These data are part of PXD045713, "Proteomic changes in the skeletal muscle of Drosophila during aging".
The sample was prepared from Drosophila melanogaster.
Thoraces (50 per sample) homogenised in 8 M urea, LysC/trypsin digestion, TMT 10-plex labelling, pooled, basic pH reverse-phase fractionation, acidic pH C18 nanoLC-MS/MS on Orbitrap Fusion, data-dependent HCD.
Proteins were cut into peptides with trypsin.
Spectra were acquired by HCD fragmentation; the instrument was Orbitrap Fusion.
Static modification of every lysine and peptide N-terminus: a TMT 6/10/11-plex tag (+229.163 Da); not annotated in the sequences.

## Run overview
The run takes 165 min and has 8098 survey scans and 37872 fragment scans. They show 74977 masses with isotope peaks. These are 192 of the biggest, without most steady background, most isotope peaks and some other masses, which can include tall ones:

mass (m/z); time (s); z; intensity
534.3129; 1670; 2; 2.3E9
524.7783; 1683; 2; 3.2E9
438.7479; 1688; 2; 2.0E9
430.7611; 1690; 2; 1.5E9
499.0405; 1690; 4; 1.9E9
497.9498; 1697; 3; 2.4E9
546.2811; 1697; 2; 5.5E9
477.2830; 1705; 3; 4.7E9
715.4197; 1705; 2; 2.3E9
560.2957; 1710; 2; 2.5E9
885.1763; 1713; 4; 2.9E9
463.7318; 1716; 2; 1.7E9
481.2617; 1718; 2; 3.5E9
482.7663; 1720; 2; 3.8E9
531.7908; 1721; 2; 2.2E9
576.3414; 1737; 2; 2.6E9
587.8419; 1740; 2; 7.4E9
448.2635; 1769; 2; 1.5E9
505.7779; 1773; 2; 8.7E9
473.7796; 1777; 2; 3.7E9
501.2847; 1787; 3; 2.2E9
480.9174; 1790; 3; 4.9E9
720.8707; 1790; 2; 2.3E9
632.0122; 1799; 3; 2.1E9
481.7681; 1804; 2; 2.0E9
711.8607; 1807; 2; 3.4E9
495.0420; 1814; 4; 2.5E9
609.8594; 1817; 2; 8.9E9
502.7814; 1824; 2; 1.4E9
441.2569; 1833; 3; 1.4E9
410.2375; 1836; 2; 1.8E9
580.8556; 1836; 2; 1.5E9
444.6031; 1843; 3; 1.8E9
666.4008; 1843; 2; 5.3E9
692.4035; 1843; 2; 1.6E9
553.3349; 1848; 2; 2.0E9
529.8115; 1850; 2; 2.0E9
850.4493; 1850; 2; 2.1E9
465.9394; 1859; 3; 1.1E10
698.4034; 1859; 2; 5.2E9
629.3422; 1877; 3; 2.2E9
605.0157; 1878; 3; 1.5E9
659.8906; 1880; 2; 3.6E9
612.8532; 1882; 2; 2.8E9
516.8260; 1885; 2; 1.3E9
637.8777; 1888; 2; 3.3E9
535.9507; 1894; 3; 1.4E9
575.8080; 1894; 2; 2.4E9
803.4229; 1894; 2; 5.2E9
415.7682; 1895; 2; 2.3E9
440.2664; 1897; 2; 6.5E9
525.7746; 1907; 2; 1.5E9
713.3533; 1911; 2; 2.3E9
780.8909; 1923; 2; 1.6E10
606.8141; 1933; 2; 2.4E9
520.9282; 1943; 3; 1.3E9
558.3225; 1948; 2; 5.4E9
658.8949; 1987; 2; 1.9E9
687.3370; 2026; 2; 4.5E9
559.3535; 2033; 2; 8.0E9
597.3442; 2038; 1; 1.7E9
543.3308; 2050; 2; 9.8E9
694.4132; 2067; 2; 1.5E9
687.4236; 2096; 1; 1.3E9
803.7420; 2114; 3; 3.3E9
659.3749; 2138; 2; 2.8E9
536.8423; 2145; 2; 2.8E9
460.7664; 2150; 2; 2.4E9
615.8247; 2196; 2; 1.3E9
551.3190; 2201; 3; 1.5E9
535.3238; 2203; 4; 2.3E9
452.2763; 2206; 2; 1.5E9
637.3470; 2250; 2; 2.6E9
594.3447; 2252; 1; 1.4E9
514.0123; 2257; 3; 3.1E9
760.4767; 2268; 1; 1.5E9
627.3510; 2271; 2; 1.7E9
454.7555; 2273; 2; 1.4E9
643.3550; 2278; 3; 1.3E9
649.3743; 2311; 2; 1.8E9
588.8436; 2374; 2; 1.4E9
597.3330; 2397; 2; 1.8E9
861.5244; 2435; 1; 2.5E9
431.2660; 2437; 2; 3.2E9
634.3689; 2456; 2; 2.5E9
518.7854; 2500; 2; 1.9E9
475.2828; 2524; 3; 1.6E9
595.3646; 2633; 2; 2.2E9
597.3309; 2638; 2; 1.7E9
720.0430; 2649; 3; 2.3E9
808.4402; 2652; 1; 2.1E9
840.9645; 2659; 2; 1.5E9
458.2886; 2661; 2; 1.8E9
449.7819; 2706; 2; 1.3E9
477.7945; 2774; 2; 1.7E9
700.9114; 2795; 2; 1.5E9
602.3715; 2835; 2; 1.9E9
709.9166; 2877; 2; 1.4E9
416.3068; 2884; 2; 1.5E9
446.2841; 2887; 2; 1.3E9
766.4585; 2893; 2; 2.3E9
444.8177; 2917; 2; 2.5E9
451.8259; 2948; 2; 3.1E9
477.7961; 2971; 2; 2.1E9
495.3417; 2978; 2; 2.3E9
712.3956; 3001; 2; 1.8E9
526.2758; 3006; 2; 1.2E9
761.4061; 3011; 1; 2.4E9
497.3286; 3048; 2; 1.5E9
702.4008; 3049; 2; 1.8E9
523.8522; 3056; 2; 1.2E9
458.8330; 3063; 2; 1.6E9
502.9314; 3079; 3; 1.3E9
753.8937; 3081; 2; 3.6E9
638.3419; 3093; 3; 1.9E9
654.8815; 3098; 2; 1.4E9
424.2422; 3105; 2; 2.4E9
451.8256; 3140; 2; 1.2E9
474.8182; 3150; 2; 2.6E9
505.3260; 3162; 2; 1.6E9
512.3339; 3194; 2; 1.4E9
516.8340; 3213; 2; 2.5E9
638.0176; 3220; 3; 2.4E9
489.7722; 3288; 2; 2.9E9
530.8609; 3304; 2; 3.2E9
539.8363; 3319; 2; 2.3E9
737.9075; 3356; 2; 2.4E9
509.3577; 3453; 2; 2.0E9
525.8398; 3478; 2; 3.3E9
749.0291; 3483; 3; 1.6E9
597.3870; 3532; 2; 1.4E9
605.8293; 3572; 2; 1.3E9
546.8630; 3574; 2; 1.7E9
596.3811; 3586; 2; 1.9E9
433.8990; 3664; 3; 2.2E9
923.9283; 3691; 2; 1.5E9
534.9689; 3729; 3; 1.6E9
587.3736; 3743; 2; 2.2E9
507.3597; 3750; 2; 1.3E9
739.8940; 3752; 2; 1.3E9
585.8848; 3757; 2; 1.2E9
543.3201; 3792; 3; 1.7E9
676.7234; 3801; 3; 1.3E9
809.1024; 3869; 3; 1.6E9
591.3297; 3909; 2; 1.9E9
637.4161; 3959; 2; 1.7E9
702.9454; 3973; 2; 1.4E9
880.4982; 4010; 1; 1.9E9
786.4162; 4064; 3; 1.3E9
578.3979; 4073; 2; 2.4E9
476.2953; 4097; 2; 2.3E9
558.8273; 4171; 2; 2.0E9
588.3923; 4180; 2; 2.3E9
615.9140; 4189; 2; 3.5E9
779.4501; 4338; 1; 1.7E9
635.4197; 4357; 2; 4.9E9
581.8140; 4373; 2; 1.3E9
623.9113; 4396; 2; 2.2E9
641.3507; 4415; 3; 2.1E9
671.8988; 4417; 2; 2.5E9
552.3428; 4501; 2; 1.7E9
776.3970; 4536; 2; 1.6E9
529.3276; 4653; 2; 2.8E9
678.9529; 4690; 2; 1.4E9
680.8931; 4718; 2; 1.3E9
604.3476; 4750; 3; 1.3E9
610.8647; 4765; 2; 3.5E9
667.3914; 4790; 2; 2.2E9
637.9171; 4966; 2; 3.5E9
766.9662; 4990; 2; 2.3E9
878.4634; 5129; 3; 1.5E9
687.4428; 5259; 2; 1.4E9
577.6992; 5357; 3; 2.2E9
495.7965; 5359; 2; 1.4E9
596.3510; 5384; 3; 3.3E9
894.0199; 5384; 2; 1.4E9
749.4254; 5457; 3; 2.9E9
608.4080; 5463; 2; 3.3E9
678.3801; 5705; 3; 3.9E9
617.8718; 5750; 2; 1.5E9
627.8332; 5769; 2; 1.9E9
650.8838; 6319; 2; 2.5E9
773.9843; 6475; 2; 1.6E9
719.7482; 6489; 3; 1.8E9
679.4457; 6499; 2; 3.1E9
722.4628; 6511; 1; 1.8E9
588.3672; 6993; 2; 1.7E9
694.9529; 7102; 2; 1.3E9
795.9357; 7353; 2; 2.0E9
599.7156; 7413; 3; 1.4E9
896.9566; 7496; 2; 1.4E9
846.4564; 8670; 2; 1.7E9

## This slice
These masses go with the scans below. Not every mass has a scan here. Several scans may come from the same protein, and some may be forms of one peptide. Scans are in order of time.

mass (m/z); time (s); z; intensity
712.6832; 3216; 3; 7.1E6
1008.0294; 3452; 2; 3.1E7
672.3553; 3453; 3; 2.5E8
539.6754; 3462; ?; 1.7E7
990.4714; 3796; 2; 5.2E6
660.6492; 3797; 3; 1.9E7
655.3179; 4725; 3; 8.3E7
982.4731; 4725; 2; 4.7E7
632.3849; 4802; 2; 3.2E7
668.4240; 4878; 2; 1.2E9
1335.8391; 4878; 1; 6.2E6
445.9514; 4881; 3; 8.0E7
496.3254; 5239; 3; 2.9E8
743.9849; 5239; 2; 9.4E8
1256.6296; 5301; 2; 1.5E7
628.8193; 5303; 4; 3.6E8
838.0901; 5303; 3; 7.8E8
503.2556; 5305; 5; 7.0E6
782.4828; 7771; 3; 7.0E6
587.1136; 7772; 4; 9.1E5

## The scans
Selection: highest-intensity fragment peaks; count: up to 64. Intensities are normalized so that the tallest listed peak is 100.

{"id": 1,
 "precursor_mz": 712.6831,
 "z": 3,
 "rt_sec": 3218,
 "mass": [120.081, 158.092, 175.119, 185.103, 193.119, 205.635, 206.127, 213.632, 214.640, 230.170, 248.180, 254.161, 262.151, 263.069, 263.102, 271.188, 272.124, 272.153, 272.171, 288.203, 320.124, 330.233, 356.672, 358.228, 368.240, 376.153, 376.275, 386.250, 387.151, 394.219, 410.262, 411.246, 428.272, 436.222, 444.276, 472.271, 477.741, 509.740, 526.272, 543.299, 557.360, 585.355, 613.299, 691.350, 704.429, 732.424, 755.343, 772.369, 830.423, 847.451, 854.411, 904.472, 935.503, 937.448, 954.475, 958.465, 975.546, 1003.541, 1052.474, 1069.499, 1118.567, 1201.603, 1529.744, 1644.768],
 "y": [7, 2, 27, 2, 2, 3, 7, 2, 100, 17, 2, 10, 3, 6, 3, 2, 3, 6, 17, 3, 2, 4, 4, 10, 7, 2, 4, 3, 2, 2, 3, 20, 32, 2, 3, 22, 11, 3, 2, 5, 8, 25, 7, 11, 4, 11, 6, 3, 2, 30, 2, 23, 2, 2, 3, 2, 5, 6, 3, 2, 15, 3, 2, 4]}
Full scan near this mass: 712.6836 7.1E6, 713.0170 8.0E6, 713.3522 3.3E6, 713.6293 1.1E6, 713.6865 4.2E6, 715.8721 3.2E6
Peaks accounted for: 175.12 y1, 428.27 y3, 214.64 y3++, 543.30 y4, 272.15 y4++, 772.37 y6, 436.22 y7++, 509.74 y8++, 358.23 b1, 472.27 b2, 585.36 b3, 732.42 b4, 847.45 b5, 904.47 b6, 1003.54 b7, 1118.57 b8, 158.09 y1-NH3, 410.26 y3-H2O, 411.25 y3-NH3, 206.13 y3-NH3++, 526.27 y4-NH3, 755.34 y6-NH3, 854.41 y7-NH3, 954.48 y8-CH4SO, 477.74 y8-CH4SO++, 1069.50 y9-CH4SO, 830.42 b5-NH3, 1201.60 b9-CH4SO, 1529.74 b12-CH4SO, 1644.77 b13-CH4SO, 330.23 a1, 444.28 a2, 557.36 a3, 704.43 a4, 975.55 a7, 691.35 precursor-CH4SO+++, 254.16 internal PR, 263.07 internal DM[Oxidation], 263.10 internal FD, 272.12 internal DGV, 320.12 internal FDG, 387.15 internal DGVD, 120.08 Imm-F, 230.17 intact tag
Peptide candidates:
1. QNLFDGVDM[Oxidation]VNDDPRR (99%)

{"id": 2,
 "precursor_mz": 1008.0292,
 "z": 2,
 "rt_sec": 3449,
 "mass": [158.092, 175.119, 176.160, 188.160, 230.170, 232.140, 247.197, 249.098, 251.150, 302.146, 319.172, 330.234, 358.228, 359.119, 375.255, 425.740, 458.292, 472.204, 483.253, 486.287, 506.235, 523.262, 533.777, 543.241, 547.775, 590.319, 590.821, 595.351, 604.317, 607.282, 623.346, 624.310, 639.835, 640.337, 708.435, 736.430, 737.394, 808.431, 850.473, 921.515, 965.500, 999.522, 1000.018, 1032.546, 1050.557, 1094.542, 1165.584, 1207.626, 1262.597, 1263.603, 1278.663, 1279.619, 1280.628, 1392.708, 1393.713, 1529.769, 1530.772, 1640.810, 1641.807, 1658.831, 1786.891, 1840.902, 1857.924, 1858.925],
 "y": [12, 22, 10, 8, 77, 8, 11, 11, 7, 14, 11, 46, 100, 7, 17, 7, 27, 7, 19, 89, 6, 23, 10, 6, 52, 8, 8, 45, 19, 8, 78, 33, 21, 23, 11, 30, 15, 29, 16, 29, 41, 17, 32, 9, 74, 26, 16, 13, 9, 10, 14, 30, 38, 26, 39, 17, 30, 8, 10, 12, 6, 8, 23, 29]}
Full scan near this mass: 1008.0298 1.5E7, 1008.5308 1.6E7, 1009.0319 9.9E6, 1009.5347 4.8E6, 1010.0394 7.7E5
Peaks accounted for: 175.12 y1, 232.14 y2, 319.17 y3, 523.26 y5, 624.31 y6, 737.39 y7, 808.43 y8, 921.52 y9, 1050.56 y10, 1165.58 y11, 1279.62 y12, 1392.71 y13, 1529.77 y14, 358.23 b1, 486.29 b2, 623.35 b3, 736.43 b4, 850.47 b5, 965.50 b6, 1094.54 b7, 1207.63 b8, 604.32 b8++, 1278.66 b9, 639.84 b9++, 158.09 y1-NH3, 302.15 y3-NH3, 506.24 y5-NH3, 607.28 y6-NH3, 1032.55 y10-H2O, 1262.60 y12-NH3, 1640.81 y15-NH3, 330.23 a1, 458.29 a2, 595.35 a3, 708.44 a4, 999.52 precursor-NH3++, 251.15 internal HL, 359.12 internal NDE, 472.20 internal LNDE, 230.17 intact tag, 640.34 b9++ iso1, 1000.02 precursor-NH3++ iso1, 1263.60 y12-NH3 iso1, 1280.63 y12 iso1, 1393.71 y13 iso1, 1530.77 y14 iso1, 1641.81 y15-NH3 iso1
Peptide candidates:
1. QQHLNDEIAITGFSGR (99%)

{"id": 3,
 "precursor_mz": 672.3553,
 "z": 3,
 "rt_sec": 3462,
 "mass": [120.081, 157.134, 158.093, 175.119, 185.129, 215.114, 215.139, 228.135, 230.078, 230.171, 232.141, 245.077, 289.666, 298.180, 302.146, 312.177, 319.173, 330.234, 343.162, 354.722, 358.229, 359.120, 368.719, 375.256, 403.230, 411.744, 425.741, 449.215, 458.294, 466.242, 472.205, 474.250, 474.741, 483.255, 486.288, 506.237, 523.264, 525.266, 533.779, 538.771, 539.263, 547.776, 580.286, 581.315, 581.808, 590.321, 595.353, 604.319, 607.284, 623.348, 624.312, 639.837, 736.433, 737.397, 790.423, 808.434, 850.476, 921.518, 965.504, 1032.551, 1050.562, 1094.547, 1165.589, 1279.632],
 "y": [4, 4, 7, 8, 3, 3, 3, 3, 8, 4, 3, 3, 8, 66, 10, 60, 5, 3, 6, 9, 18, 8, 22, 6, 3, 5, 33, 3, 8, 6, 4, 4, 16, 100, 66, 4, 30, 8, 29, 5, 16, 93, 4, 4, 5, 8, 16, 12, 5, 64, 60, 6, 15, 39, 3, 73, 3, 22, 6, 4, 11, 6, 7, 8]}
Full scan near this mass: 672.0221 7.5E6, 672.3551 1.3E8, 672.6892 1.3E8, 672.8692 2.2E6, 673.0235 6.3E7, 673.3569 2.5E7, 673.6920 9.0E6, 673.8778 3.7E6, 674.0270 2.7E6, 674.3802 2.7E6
The same neutral mass as scan 2, at another charge and at about the same time. The peaks in common include that scan's y5, y6, y7, y8, y9, y10, y11 and y12.
Peaks accounted for: 175.12 y1, 232.14 y2, 319.17 y3, 466.24 y4, 523.26 y5, 624.31 y6, 737.40 y7, 808.43 y8, 921.52 y9, 1050.56 y10, 1165.59 y11, 1279.63 y12, 358.23 b1, 486.29 b2, 623.35 b3, 312.18 b3++, 736.43 b4, 368.72 b4++, 850.48 b5, 425.74 b5++, 965.50 b6, 483.26 b6++, 1094.55 b7, 547.78 b7++, 604.32 b8++, 639.84 b9++, 158.09 y1-NH3, 215.11 y2-NH3, 302.15 y3-NH3, 449.22 y4-NH3, 506.24 y5-NH3, 607.28 y6-NH3, 790.42 y8-H2O, 1032.55 y10-H2O, 474.25 b6-H2O++, 474.74 b6-NH3++, 538.77 b7-H2O++, 539.26 b7-NH3++, 330.23 a1, 458.29 a2, 595.35 a3, 157.13 internal IA-CO, 185.13 internal IA, 215.14 internal IT, 228.14 internal LN, 230.08 internal ND, 245.08 internal DE, 343.16 internal LND, 359.12 internal NDE, 472.21 internal LNDE, 120.08 Imm-F, 230.17 intact tag
Peptide candidates:
1. QQHLNDEIAITGFSGR (99%)

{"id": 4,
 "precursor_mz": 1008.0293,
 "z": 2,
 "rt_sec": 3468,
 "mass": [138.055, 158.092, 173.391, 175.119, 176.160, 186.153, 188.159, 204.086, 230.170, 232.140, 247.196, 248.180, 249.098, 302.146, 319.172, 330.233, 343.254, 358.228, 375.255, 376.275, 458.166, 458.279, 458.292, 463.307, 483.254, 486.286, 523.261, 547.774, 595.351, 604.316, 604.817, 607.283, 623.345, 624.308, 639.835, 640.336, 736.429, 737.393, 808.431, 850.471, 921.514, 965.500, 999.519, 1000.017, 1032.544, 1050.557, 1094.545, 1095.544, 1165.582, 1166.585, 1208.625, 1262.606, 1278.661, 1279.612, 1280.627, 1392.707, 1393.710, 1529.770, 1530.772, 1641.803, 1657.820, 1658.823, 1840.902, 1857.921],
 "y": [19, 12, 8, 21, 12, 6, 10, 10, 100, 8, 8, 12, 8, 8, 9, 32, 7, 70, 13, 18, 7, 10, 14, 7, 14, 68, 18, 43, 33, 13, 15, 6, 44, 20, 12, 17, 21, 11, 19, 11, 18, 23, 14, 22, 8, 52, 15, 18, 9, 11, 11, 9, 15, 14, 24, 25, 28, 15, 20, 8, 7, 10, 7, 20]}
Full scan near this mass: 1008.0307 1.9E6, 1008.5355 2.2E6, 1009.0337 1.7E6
Same neutral mass as scan 3, at another charge and at about the same time. Recurring here: scan 3's y3, y5, y6, y7, y8, y9, y10 and y11.
Peaks accounted for: 175.12 y1, 232.14 y2, 319.17 y3, 523.26 y5, 624.31 y6, 737.39 y7, 808.43 y8, 921.51 y9, 1050.56 y10, 1165.58 y11, 1392.71 y13, 1529.77 y14, 1657.82 y15, 358.23 b1, 486.29 b2, 623.35 b3, 736.43 b4, 850.47 b5, 965.50 b6, 1094.55 b7, 604.32 b8++, 1278.66 b9, 639.84 b9++, 158.09 y1-NH3, 302.15 y3-NH3, 607.28 y6-NH3, 1032.54 y10-H2O, 1262.61 y12-NH3, 330.23 a1, 458.29 a2, 595.35 a3, 999.52 precursor-NH3++, 230.17 intact tag, 604.82 b8++ iso1, 640.34 b9++ iso1, 1000.02 precursor-NH3++ iso1, 1095.54 b7 iso1, 1166.59 y11 iso1, 1393.71 y13 iso1, 1530.77 y14 iso1, 1658.82 y15 iso1
Peptide candidates:
1. QQHLNDEIAITGFSGR (99%)

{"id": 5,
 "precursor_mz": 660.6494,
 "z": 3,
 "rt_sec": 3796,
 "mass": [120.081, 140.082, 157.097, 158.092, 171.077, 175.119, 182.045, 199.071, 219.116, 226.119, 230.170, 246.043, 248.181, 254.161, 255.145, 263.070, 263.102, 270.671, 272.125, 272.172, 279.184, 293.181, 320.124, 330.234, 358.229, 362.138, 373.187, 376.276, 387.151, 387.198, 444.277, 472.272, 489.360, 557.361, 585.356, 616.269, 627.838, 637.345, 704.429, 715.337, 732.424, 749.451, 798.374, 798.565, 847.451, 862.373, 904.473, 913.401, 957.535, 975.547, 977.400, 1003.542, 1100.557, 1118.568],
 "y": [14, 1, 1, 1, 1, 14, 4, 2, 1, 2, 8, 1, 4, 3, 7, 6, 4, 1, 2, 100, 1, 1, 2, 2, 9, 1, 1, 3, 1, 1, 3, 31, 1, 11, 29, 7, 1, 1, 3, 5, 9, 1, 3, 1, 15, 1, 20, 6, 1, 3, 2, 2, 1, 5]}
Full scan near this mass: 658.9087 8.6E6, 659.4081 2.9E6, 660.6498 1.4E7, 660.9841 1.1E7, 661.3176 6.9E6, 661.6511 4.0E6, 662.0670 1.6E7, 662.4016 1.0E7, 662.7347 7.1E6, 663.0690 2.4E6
Relative to scan 1, this peptide measures about 156.10 Da lighter. The peaks in common include that scan's b2, b3, b4, b5, b6, b7, b8 and y1. Moved by the same mass: that scan's y3 to 272.17 (y2 here), y4 to 387.20 (y3 here), y6 to 616.27 (y5 here).
Peaks accounted for: 175.12 y1, 272.17 y2, 387.20 y3, 616.27 y5, 715.34 y6, 862.37 y7, 977.40 y8, 358.23 b1, 472.27 b2, 585.36 b3, 732.42 b4, 847.45 b5, 904.47 b6, 1003.54 b7, 1118.57 b8, 158.09 y1-NH3, 254.16 y2-H2O, 255.15 y2-NH3, 798.37 y7-CH4SO, 913.40 y8-CH4SO, 1100.56 b8-H2O, 330.23 a1, 444.28 a2, 557.36 a3, 704.43 a4, 975.55 a7, 157.10 internal GV, 263.07 internal DM[Oxidation], 263.10 internal FD, 272.13 internal DGV, 320.12 internal FDG, 362.14 internal VDM[Oxidation], 387.15 internal DGVD, 120.08 Imm-F, 230.17 intact tag
Peptide candidates:
1. QNLFDGVDM[Oxidation]VNDDPR (99%)

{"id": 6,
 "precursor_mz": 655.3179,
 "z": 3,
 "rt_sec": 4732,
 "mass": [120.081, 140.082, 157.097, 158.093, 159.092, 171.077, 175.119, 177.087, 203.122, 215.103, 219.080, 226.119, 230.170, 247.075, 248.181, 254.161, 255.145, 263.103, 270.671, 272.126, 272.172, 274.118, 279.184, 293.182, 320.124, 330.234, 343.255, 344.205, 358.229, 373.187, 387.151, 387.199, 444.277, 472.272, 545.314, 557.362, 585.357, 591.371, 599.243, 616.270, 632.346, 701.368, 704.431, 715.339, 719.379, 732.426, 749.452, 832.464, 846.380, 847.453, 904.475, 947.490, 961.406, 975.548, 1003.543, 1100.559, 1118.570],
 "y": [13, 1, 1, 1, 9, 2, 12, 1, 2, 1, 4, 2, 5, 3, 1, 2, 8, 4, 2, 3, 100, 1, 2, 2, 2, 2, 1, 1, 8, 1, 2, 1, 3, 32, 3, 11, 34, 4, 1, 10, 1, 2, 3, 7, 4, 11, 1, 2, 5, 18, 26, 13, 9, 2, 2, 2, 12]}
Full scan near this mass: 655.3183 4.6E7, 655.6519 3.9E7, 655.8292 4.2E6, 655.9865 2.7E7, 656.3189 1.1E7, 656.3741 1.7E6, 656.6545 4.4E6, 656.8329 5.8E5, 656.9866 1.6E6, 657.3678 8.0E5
Relative to scan 5, this peptide measures about 15.99 Da lighter. Shared peaks include that scan's b6, b7, b8, y1, y2, y3, y5 and y6. Shifted by that mass: that scan's y7 to 846.38, y8 to 961.41.
Peaks accounted for: 175.12 y1, 272.17 y2, 387.20 y3, 616.27 y5, 715.34 y6, 846.38 y7, 961.41 y8, 358.23 b1, 472.27 b2, 585.36 b3, 732.43 b4, 847.45 b5, 904.48 b6, 1003.54 b7, 1118.57 b8, 158.09 y1-NH3, 254.16 y2-H2O, 255.15 y2-NH3, 599.24 y5-NH3, 1100.56 b8-H2O, 330.23 a1, 444.28 a2, 557.36 a3, 704.43 a4, 975.55 a7, 157.10 internal GV, 215.10 internal VD, 219.08 internal DM-CO, 247.08 internal DM, 263.10 internal FD, 272.13 internal DGV, 320.12 internal FDG, 387.15 internal DGVD, 120.08 Imm-F, 230.17 intact tag
Peptide candidates:
1. QNLFDGVDMVNDDPR (99%)

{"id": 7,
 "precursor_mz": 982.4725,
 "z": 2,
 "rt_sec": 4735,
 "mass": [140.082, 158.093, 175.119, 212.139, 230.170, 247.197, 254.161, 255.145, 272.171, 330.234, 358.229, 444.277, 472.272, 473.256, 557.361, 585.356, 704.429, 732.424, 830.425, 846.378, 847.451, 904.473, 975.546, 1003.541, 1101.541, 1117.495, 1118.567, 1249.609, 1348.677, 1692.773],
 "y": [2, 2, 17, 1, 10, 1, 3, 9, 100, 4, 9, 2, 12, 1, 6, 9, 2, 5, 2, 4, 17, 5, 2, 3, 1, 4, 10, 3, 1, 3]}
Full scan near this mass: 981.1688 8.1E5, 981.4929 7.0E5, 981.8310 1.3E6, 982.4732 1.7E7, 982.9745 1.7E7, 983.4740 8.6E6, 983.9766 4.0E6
The same neutral mass as scan 6, in a different charge state and at about the same time. Shared peaks include that scan's b4, b5, b6, b7, b8, y1, y2 and y7.
Peaks accounted for: 175.12 y1, 272.17 y2, 846.38 y7, 1117.50 y10, 358.23 b1, 472.27 b2, 585.36 b3, 732.42 b4, 847.45 b5, 904.47 b6, 1003.54 b7, 1118.57 b8, 1249.61 b9, 1348.68 b10, 1692.77 b13, 158.09 y1-NH3, 254.16 y2-H2O, 255.15 y2-NH3, 830.43 b5-NH3, 1101.54 b8-NH3, 330.23 a1, 444.28 a2, 557.36 a3, 704.43 a4, 975.55 a7, 230.17 intact tag
Peptide candidates:
1. QNLFDGVDMVNDDPR (99%)

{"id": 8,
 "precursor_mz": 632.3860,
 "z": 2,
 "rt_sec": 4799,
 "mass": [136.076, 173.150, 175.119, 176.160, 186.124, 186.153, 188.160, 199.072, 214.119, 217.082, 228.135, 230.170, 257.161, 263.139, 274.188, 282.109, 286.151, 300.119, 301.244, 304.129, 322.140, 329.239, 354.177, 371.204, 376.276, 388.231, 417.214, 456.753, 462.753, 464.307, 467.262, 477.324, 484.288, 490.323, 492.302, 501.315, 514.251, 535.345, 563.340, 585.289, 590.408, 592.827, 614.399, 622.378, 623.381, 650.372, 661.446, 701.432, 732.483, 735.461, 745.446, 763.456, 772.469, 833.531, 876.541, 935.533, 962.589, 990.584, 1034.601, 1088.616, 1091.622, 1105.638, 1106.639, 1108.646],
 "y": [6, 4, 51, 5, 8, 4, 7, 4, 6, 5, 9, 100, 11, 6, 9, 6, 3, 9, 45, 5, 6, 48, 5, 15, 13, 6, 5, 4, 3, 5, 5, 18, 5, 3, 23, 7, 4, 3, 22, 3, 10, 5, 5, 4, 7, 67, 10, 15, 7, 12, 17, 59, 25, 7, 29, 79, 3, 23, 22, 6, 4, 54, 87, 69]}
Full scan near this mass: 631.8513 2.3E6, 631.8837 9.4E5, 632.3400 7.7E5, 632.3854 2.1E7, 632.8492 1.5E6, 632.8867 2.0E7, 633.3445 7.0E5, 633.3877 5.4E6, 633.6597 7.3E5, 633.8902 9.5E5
Peaks accounted for: 175.12 y1, 274.19 y2, 388.23 y3, 501.32 y4, 614.40 y5, 701.43 y6, 772.47 y7, 935.53 y8, 329.24 b1, 492.30 b2, 563.34 b3, 650.37 b4, 763.46 b5, 876.54 b6, 990.58 b7, 257.16 y2-NH3, 371.20 y3-NH3, 484.29 y4-NH3, 745.45 b5-H2O, 301.24 a1, 464.31 a2, 535.35 a3, 622.38 a4, 735.46 a5, 962.59 a7, 623.38 precursor-H2O++, 186.12 internal NV-CO, 214.12 internal NV, 228.14 internal LN, 304.13 internal YAS-H2O, 322.14 internal YAS, 136.08 Imm-Y, 230.17 intact tag
Peptide candidates:
1. VYASILNVR (99%)

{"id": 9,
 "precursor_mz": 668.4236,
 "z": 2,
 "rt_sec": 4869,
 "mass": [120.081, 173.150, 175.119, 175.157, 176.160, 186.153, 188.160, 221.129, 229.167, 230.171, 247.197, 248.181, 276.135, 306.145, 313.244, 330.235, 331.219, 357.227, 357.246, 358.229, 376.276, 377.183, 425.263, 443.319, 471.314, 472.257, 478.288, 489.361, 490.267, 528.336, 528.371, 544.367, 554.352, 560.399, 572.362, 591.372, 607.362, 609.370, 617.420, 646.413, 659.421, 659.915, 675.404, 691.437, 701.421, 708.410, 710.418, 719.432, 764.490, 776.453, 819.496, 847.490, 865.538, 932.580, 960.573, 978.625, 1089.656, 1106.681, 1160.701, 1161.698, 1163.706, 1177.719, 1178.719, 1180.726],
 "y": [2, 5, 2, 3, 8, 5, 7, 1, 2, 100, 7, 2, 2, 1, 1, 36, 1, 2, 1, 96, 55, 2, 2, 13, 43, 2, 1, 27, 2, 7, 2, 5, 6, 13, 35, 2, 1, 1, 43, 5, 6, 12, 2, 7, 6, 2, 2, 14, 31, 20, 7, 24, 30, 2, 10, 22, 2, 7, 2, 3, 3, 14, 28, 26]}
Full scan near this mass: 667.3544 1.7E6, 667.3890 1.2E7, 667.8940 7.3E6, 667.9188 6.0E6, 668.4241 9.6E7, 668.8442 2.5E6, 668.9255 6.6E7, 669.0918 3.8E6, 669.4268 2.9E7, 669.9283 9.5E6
Peaks accounted for: 376.28 y1, 489.36 y2, 560.40 y3, 617.42 y4, 764.49 y5, 865.54 y6, 978.63 y7, 358.23 b1, 471.31 b2, 572.36 b3, 719.43 b4, 776.45 b5, 847.49 b6, 960.57 b7, 554.35 b3-H2O, 701.42 b4-H2O, 330.24 a1, 443.32 a2, 544.37 a3, 691.44 a4, 819.50 a6, 932.58 a7, 659.42 precursor-H2O++, 659.92 precursor-NH3++, 276.14 internal FGA, 306.15 internal TFG, 377.18 internal TFGA, 120.08 Imm-F, 230.17 intact tag
Peptide candidates:
1. QLTFGALK (99%)

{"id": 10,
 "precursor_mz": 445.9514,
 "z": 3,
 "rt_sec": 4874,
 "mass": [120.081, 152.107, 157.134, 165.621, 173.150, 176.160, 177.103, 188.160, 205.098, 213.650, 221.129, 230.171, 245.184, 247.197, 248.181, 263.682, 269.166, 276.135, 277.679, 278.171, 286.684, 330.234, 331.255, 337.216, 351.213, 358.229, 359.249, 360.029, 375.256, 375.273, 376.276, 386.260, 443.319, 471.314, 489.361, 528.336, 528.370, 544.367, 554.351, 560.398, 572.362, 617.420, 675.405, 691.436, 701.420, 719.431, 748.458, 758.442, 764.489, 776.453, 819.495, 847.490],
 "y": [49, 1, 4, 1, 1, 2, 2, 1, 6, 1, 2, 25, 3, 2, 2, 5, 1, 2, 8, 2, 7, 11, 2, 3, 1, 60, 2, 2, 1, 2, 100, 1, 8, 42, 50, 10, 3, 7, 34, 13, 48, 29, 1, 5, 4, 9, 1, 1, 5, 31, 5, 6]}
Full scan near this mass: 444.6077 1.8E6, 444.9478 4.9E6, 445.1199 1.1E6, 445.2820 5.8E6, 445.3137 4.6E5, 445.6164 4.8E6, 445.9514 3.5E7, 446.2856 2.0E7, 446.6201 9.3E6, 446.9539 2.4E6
The same neutral mass as scan 9, at another charge and at about the same time. The peaks in common include scan 9's b4, b5, b6, y1, y2, y3, y4 and y5.
Peaks accounted for: 376.28 y1, 489.36 y2, 245.18 y2++, 560.40 y3, 617.42 y4, 764.49 y5, 358.23 b1, 471.31 b2, 572.36 b3, 719.43 b4, 776.45 b5, 847.49 b6, 359.25 y1-NH3, 554.35 b3-H2O, 701.42 b4-H2O, 758.44 b5-H2O, 330.23 a1, 443.32 a2, 544.37 a3, 691.44 a4, 748.46 a5, 819.50 a6, 177.10 internal FG-CO, 205.10 internal FG, 276.14 internal FGA, 120.08 Imm-F, 230.17 intact tag
Peptide candidates:
1. QLTFGALK (99%)

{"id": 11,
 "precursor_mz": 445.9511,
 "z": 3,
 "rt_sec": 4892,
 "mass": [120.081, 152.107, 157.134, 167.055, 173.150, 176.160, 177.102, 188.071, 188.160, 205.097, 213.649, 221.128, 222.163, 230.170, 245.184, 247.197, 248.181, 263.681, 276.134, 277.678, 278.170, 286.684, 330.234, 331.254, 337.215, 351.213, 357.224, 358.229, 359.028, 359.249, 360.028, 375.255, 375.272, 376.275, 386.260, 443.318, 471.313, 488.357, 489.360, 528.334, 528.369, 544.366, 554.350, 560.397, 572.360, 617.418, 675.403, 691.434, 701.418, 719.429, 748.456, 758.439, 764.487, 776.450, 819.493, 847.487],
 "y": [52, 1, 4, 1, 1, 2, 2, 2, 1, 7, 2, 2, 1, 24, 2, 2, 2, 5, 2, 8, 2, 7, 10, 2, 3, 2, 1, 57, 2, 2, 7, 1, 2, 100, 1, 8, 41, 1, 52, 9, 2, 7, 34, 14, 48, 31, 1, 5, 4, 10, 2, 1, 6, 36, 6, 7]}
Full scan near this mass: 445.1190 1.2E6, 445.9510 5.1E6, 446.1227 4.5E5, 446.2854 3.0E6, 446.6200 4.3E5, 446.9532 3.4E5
The same precursor as scan 10 and at about the same time. Shared peaks include scan 10's b5, b6, y1, y2, y2++, y3, y4 and y5.
Peaks accounted for: 376.28 y1, 489.36 y2, 245.18 y2++, 560.40 y3, 617.42 y4, 764.49 y5, 358.23 b1, 471.31 b2, 572.36 b3, 719.43 b4, 776.45 b5, 847.49 b6, 359.25 y1-NH3, 554.35 b3-H2O, 701.42 b4-H2O, 758.44 b5-H2O, 330.23 a1, 443.32 a2, 544.37 a3, 691.43 a4, 748.46 a5, 819.49 a6, 177.10 internal FG-CO, 205.10 internal FG, 276.13 internal FGA, 120.08 Imm-F, 230.17 intact tag
Peptide candidates:
1. QLTFGALK (99%)

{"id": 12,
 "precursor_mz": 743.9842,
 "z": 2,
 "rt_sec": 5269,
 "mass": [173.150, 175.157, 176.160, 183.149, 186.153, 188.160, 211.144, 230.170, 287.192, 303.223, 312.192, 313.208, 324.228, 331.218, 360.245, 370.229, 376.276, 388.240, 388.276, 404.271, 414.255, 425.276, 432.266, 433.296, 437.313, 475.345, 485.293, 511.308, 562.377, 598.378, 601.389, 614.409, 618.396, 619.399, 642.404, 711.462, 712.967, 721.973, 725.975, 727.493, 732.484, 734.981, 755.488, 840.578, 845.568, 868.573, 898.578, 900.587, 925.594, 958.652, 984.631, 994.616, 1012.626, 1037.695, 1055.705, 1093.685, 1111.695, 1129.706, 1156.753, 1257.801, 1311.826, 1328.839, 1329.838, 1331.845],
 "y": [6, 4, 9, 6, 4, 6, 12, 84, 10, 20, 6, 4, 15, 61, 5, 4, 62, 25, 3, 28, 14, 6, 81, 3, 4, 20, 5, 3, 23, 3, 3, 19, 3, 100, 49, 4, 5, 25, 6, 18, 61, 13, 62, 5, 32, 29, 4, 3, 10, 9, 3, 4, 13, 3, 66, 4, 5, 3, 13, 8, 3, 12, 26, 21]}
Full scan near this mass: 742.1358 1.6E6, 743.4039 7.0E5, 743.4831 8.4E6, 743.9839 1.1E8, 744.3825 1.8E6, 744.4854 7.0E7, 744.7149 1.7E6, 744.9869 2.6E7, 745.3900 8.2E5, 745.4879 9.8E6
Peaks accounted for: 376.28 y1, 475.35 y2, 562.38 y3, 619.40 y4, 732.48 y5, 845.57 y6, 958.65 y7, 1055.71 y8, 1156.75 y9, 331.22 b1, 432.27 b2, 642.40 b4, 755.49 b5, 868.57 b6, 925.59 b7, 1012.63 b8, 1111.70 b9, 601.39 y4-H2O, 1037.70 y8-H2O, 414.26 b2-H2O, 511.31 b3-H2O, 994.62 b8-H2O, 1093.69 b9-H2O, 303.22 a1, 404.27 a2, 614.41 a4, 727.49 a5, 840.58 a6, 984.63 a8, 734.98 precursor-H2O++, 183.15 internal PL-CO, 211.14 internal PL, 312.19 internal TPL, 324.23 internal PLL, 425.28 internal TPLL, 437.31 internal PLLI, 230.17 intact tag
Peptide candidates:
1. TTPLLIGSVK (99%)

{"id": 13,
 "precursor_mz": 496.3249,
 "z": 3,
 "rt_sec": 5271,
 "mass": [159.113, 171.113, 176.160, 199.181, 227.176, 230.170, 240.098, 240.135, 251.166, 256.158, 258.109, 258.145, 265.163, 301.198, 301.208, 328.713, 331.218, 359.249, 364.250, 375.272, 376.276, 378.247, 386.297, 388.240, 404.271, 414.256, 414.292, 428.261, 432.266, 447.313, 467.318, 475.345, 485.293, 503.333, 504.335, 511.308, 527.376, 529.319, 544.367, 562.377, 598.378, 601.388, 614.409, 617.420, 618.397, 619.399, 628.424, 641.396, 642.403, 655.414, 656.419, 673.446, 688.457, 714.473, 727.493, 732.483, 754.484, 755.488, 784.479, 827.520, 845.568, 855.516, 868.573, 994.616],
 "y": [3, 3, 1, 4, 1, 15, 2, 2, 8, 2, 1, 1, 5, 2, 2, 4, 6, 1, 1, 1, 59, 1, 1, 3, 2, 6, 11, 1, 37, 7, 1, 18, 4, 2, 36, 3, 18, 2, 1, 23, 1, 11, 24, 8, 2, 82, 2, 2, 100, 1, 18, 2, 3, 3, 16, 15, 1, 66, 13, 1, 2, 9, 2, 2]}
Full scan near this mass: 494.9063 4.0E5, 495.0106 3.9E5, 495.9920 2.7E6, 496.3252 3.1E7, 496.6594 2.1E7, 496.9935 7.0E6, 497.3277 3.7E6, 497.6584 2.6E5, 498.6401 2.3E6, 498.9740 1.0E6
Same neutral mass as scan 12, in a different charge state and at about the same time. Shared peaks include that scan's b5, b6, y1, y2, y3, y4, y5 and y6.
Peaks accounted for: 376.28 y1, 475.35 y2, 562.38 y3, 619.40 y4, 732.48 y5, 845.57 y6, 331.22 b1, 432.27 b2, 529.32 b3, 642.40 b4, 755.49 b5, 868.57 b6, 359.25 y1-NH3, 544.37 y3-H2O, 601.39 y4-H2O, 301.20 y4-H2O++, 714.47 y5-H2O, 414.26 b2-H2O, 511.31 b3-H2O, 994.62 b8-H2O, 404.27 a2, 614.41 a4, 727.49 a5, 171.11 internal IG, 199.18 internal LL-CO, 227.18 internal LL, 240.14 internal IGS-H2O, 258.15 internal IGS, 230.17 intact tag
Peptide candidates:
1. TTPLLIGSVK (99%)

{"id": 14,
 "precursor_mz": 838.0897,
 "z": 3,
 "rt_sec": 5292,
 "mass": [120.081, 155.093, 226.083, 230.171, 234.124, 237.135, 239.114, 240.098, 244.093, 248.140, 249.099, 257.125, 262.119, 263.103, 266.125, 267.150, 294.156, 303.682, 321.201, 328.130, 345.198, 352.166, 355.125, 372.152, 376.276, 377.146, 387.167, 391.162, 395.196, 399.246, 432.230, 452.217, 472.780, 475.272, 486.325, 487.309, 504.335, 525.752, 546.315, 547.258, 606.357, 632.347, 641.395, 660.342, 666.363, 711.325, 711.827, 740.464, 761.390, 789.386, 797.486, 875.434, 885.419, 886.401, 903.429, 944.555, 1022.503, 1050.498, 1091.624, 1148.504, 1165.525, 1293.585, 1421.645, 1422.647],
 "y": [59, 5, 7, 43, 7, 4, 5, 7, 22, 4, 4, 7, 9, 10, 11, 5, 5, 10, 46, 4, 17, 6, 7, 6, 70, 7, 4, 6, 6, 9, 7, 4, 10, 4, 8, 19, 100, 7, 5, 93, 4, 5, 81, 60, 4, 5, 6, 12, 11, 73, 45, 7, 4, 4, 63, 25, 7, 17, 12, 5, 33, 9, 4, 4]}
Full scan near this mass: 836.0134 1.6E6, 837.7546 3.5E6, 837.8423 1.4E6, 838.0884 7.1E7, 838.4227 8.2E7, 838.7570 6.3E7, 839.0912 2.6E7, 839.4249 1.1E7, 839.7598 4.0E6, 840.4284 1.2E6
Peaks accounted for: 376.28 y1, 504.34 y2, 641.40 y3, 321.20 y3++, 740.46 y4, 797.49 y5, 399.25 y5++, 944.56 y6, 472.78 y6++, 1091.62 y7, 546.32 y7++, 345.20 b1, 432.23 b2, 547.26 b3, 660.34 b4, 789.39 b5, 903.43 b6, 1050.50 b7, 1165.53 b8, 1293.59 b9, 1421.65 b10, 486.33 y2-H2O, 487.31 y2-NH3, 885.42 b6-H2O, 886.40 b6-NH3, 1148.50 b8-NH3, 632.35 a4, 761.39 a5, 875.43 a6, 1022.50 a7, 226.08 internal EN-H2O, 234.12 internal NF-CO, 237.14 internal VH, 244.09 internal EN, 257.13 internal QQ, 262.12 internal NF, 263.10 internal FD, 266.13 internal HQ, 294.16 internal GVH, 352.17 internal FFG, 372.15 internal DQQ, 377.15 internal NFD, 391.16 internal ENF, 120.08 Imm-F, 230.17 intact tag, 1422.65 b10 iso1
Peptide candidates:
1. DSDLENFDQQFFGVHQK (99%)

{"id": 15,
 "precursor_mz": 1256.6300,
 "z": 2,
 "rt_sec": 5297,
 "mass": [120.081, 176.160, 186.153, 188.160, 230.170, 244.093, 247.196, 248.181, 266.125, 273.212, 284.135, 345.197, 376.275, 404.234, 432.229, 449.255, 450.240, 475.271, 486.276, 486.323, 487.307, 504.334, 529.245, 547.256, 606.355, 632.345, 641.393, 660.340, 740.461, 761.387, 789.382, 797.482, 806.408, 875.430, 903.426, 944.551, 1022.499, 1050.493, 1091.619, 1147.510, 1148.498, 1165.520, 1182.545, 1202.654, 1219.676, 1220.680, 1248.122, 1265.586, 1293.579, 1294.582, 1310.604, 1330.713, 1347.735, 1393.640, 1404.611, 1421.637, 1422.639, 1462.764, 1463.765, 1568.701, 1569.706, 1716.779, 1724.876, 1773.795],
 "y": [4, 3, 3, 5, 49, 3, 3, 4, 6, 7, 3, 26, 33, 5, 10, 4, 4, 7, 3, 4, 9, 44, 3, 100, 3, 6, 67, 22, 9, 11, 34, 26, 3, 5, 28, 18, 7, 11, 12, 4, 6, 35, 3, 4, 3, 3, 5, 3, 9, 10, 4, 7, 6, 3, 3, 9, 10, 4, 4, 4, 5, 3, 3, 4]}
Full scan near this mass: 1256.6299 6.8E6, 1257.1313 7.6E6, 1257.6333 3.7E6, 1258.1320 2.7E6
Same neutral mass as scan 14, at another charge and at about the same time. Recurring here: that scan's b10, y1, y2, y3, y4, y5, y6 and y7.
Peaks accounted for: 376.28 y1, 504.33 y2, 641.39 y3, 740.46 y4, 797.48 y5, 944.55 y6, 1091.62 y7, 1219.68 y8, 1347.74 y9, 1462.76 y10, 345.20 b1, 432.23 b2, 547.26 b3, 660.34 b4, 789.38 b5, 903.43 b6, 1050.49 b7, 1165.52 b8, 1293.58 b9, 1421.64 b10, 1568.70 b11, 486.32 y2-H2O, 487.31 y2-NH3, 1202.65 y8-NH3, 1330.71 y9-NH3, 529.25 b3-H2O, 1147.51 b8-H2O, 1148.50 b8-NH3, 1404.61 b10-NH3, 404.23 a2, 632.35 a4, 761.39 a5, 875.43 a6, 1022.50 a7, 1265.59 a9, 1393.64 a10, 1248.12 precursor-NH3++, 244.09 internal EN, 266.13 internal HQ, 120.08 Imm-F, 230.17 intact tag, 1220.68 y8 iso1, 1294.58 b9 iso1, 1422.64 b10 iso1, 1463.77 y10 iso1, 1569.71 b11 iso1
Peptide candidates:
1. DSDLENFDQQFFGVHQK (99%)

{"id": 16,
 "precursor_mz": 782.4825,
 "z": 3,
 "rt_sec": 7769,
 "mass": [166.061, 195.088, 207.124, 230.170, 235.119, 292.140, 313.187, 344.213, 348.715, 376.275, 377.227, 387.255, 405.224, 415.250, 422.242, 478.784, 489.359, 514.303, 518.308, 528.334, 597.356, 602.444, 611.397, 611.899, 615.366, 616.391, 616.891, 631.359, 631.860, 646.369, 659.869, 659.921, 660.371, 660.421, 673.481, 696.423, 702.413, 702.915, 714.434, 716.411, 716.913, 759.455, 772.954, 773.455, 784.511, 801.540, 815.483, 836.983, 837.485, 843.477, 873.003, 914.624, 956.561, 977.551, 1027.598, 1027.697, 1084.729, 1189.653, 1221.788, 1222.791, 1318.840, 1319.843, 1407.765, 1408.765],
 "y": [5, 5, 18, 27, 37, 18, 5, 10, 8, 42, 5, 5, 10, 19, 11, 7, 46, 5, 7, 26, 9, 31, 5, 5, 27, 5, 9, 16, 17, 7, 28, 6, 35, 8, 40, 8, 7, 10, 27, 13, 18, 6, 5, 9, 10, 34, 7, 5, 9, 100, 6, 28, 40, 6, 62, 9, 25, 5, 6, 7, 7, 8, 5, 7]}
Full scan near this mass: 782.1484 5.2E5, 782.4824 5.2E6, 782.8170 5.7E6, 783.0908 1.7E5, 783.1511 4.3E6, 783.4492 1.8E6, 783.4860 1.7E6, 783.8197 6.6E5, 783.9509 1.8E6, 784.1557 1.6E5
Peaks accounted for: 376.28 y1, 489.36 y2, 602.44 y3, 673.48 y4, 801.54 y5, 914.62 y6, 1084.73 y8, 1221.79 y9, 611.40 y9++, 1318.84 y10, 659.92 y10++, 344.21 b1, 415.25 b2, 528.33 b3, 615.37 b4, 714.43 b5, 843.48 b6, 956.56 b7, 1027.60 b8, 631.36 b10++, 659.87 b11++, 716.41 b12++, 772.95 b13++, 836.98 b14++, 784.51 y5-NH3, 597.36 b4-H2O, 696.42 b5-H2O, 387.26 a2, 815.48 a6, 195.09 internal HG, 207.12 internal PH-CO, 235.12 internal PH, 292.14 internal PHG, 313.19 internal LQA, 405.22 internal PHGL, 518.31 internal PHGLL, 646.37 internal PHGLLQ, 230.17 intact tag, 611.90 y9++ iso1, 631.86 b10++ iso1, 660.37 b11++ iso1, 660.42 y10++ iso1, 716.91 b12++ iso1, 773.46 b13++ iso1, 837.49 b14++ iso1, 1222.79 y9 iso1, 1319.84 y10 iso1
Peptide candidates:
1. NAISVEIAPHGLLQAILK (99%)

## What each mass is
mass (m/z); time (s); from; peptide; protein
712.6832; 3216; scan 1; QNLFDGVDM[Oxidation]VNDDPRR; FASN1
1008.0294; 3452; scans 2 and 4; QQHLNDEIAITGFSGR; FASN1
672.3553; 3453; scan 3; QQHLNDEIAITGFSGR; FASN1
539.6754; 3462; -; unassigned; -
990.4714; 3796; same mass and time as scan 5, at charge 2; QNLFDGVDM[Oxidation]VNDDPR; FASN1
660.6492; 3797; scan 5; QNLFDGVDM[Oxidation]VNDDPR; FASN1
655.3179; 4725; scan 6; QNLFDGVDMVNDDPR; FASN1
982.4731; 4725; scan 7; QNLFDGVDMVNDDPR; FASN1
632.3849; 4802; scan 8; VYASILNVR; FASN1
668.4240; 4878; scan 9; QLTFGALK; FASN1
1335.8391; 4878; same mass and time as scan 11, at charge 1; QLTFGALK; FASN1
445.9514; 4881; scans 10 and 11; QLTFGALK; FASN1
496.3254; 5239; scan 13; TTPLLIGSVK; FASN1
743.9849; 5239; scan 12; TTPLLIGSVK; FASN1
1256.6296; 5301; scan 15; DSDLENFDQQFFGVHQK; FASN1
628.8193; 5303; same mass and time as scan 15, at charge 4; DSDLENFDQQFFGVHQK; FASN1
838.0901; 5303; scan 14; DSDLENFDQQFFGVHQK; FASN1
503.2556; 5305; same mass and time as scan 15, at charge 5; DSDLENFDQQFFGVHQK; FASN1
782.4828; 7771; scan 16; NAISVEIAPHGLLQAILK; FASN1
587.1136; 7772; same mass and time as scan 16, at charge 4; NAISVEIAPHGLLQAILK; FASN1

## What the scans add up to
- Scans 1, 2, 3, 4, 5, 6, 7, 8, 9, 10, 11, 12, 13, 14, 15 and 16: 8 peptides of Fatty acid synthase (FASN1, B7Z001). These scans cover residues 135-150, 162-177, 194-210, 382-390, 457-466, 895-912 and 2208-2215 of its 2540 residues.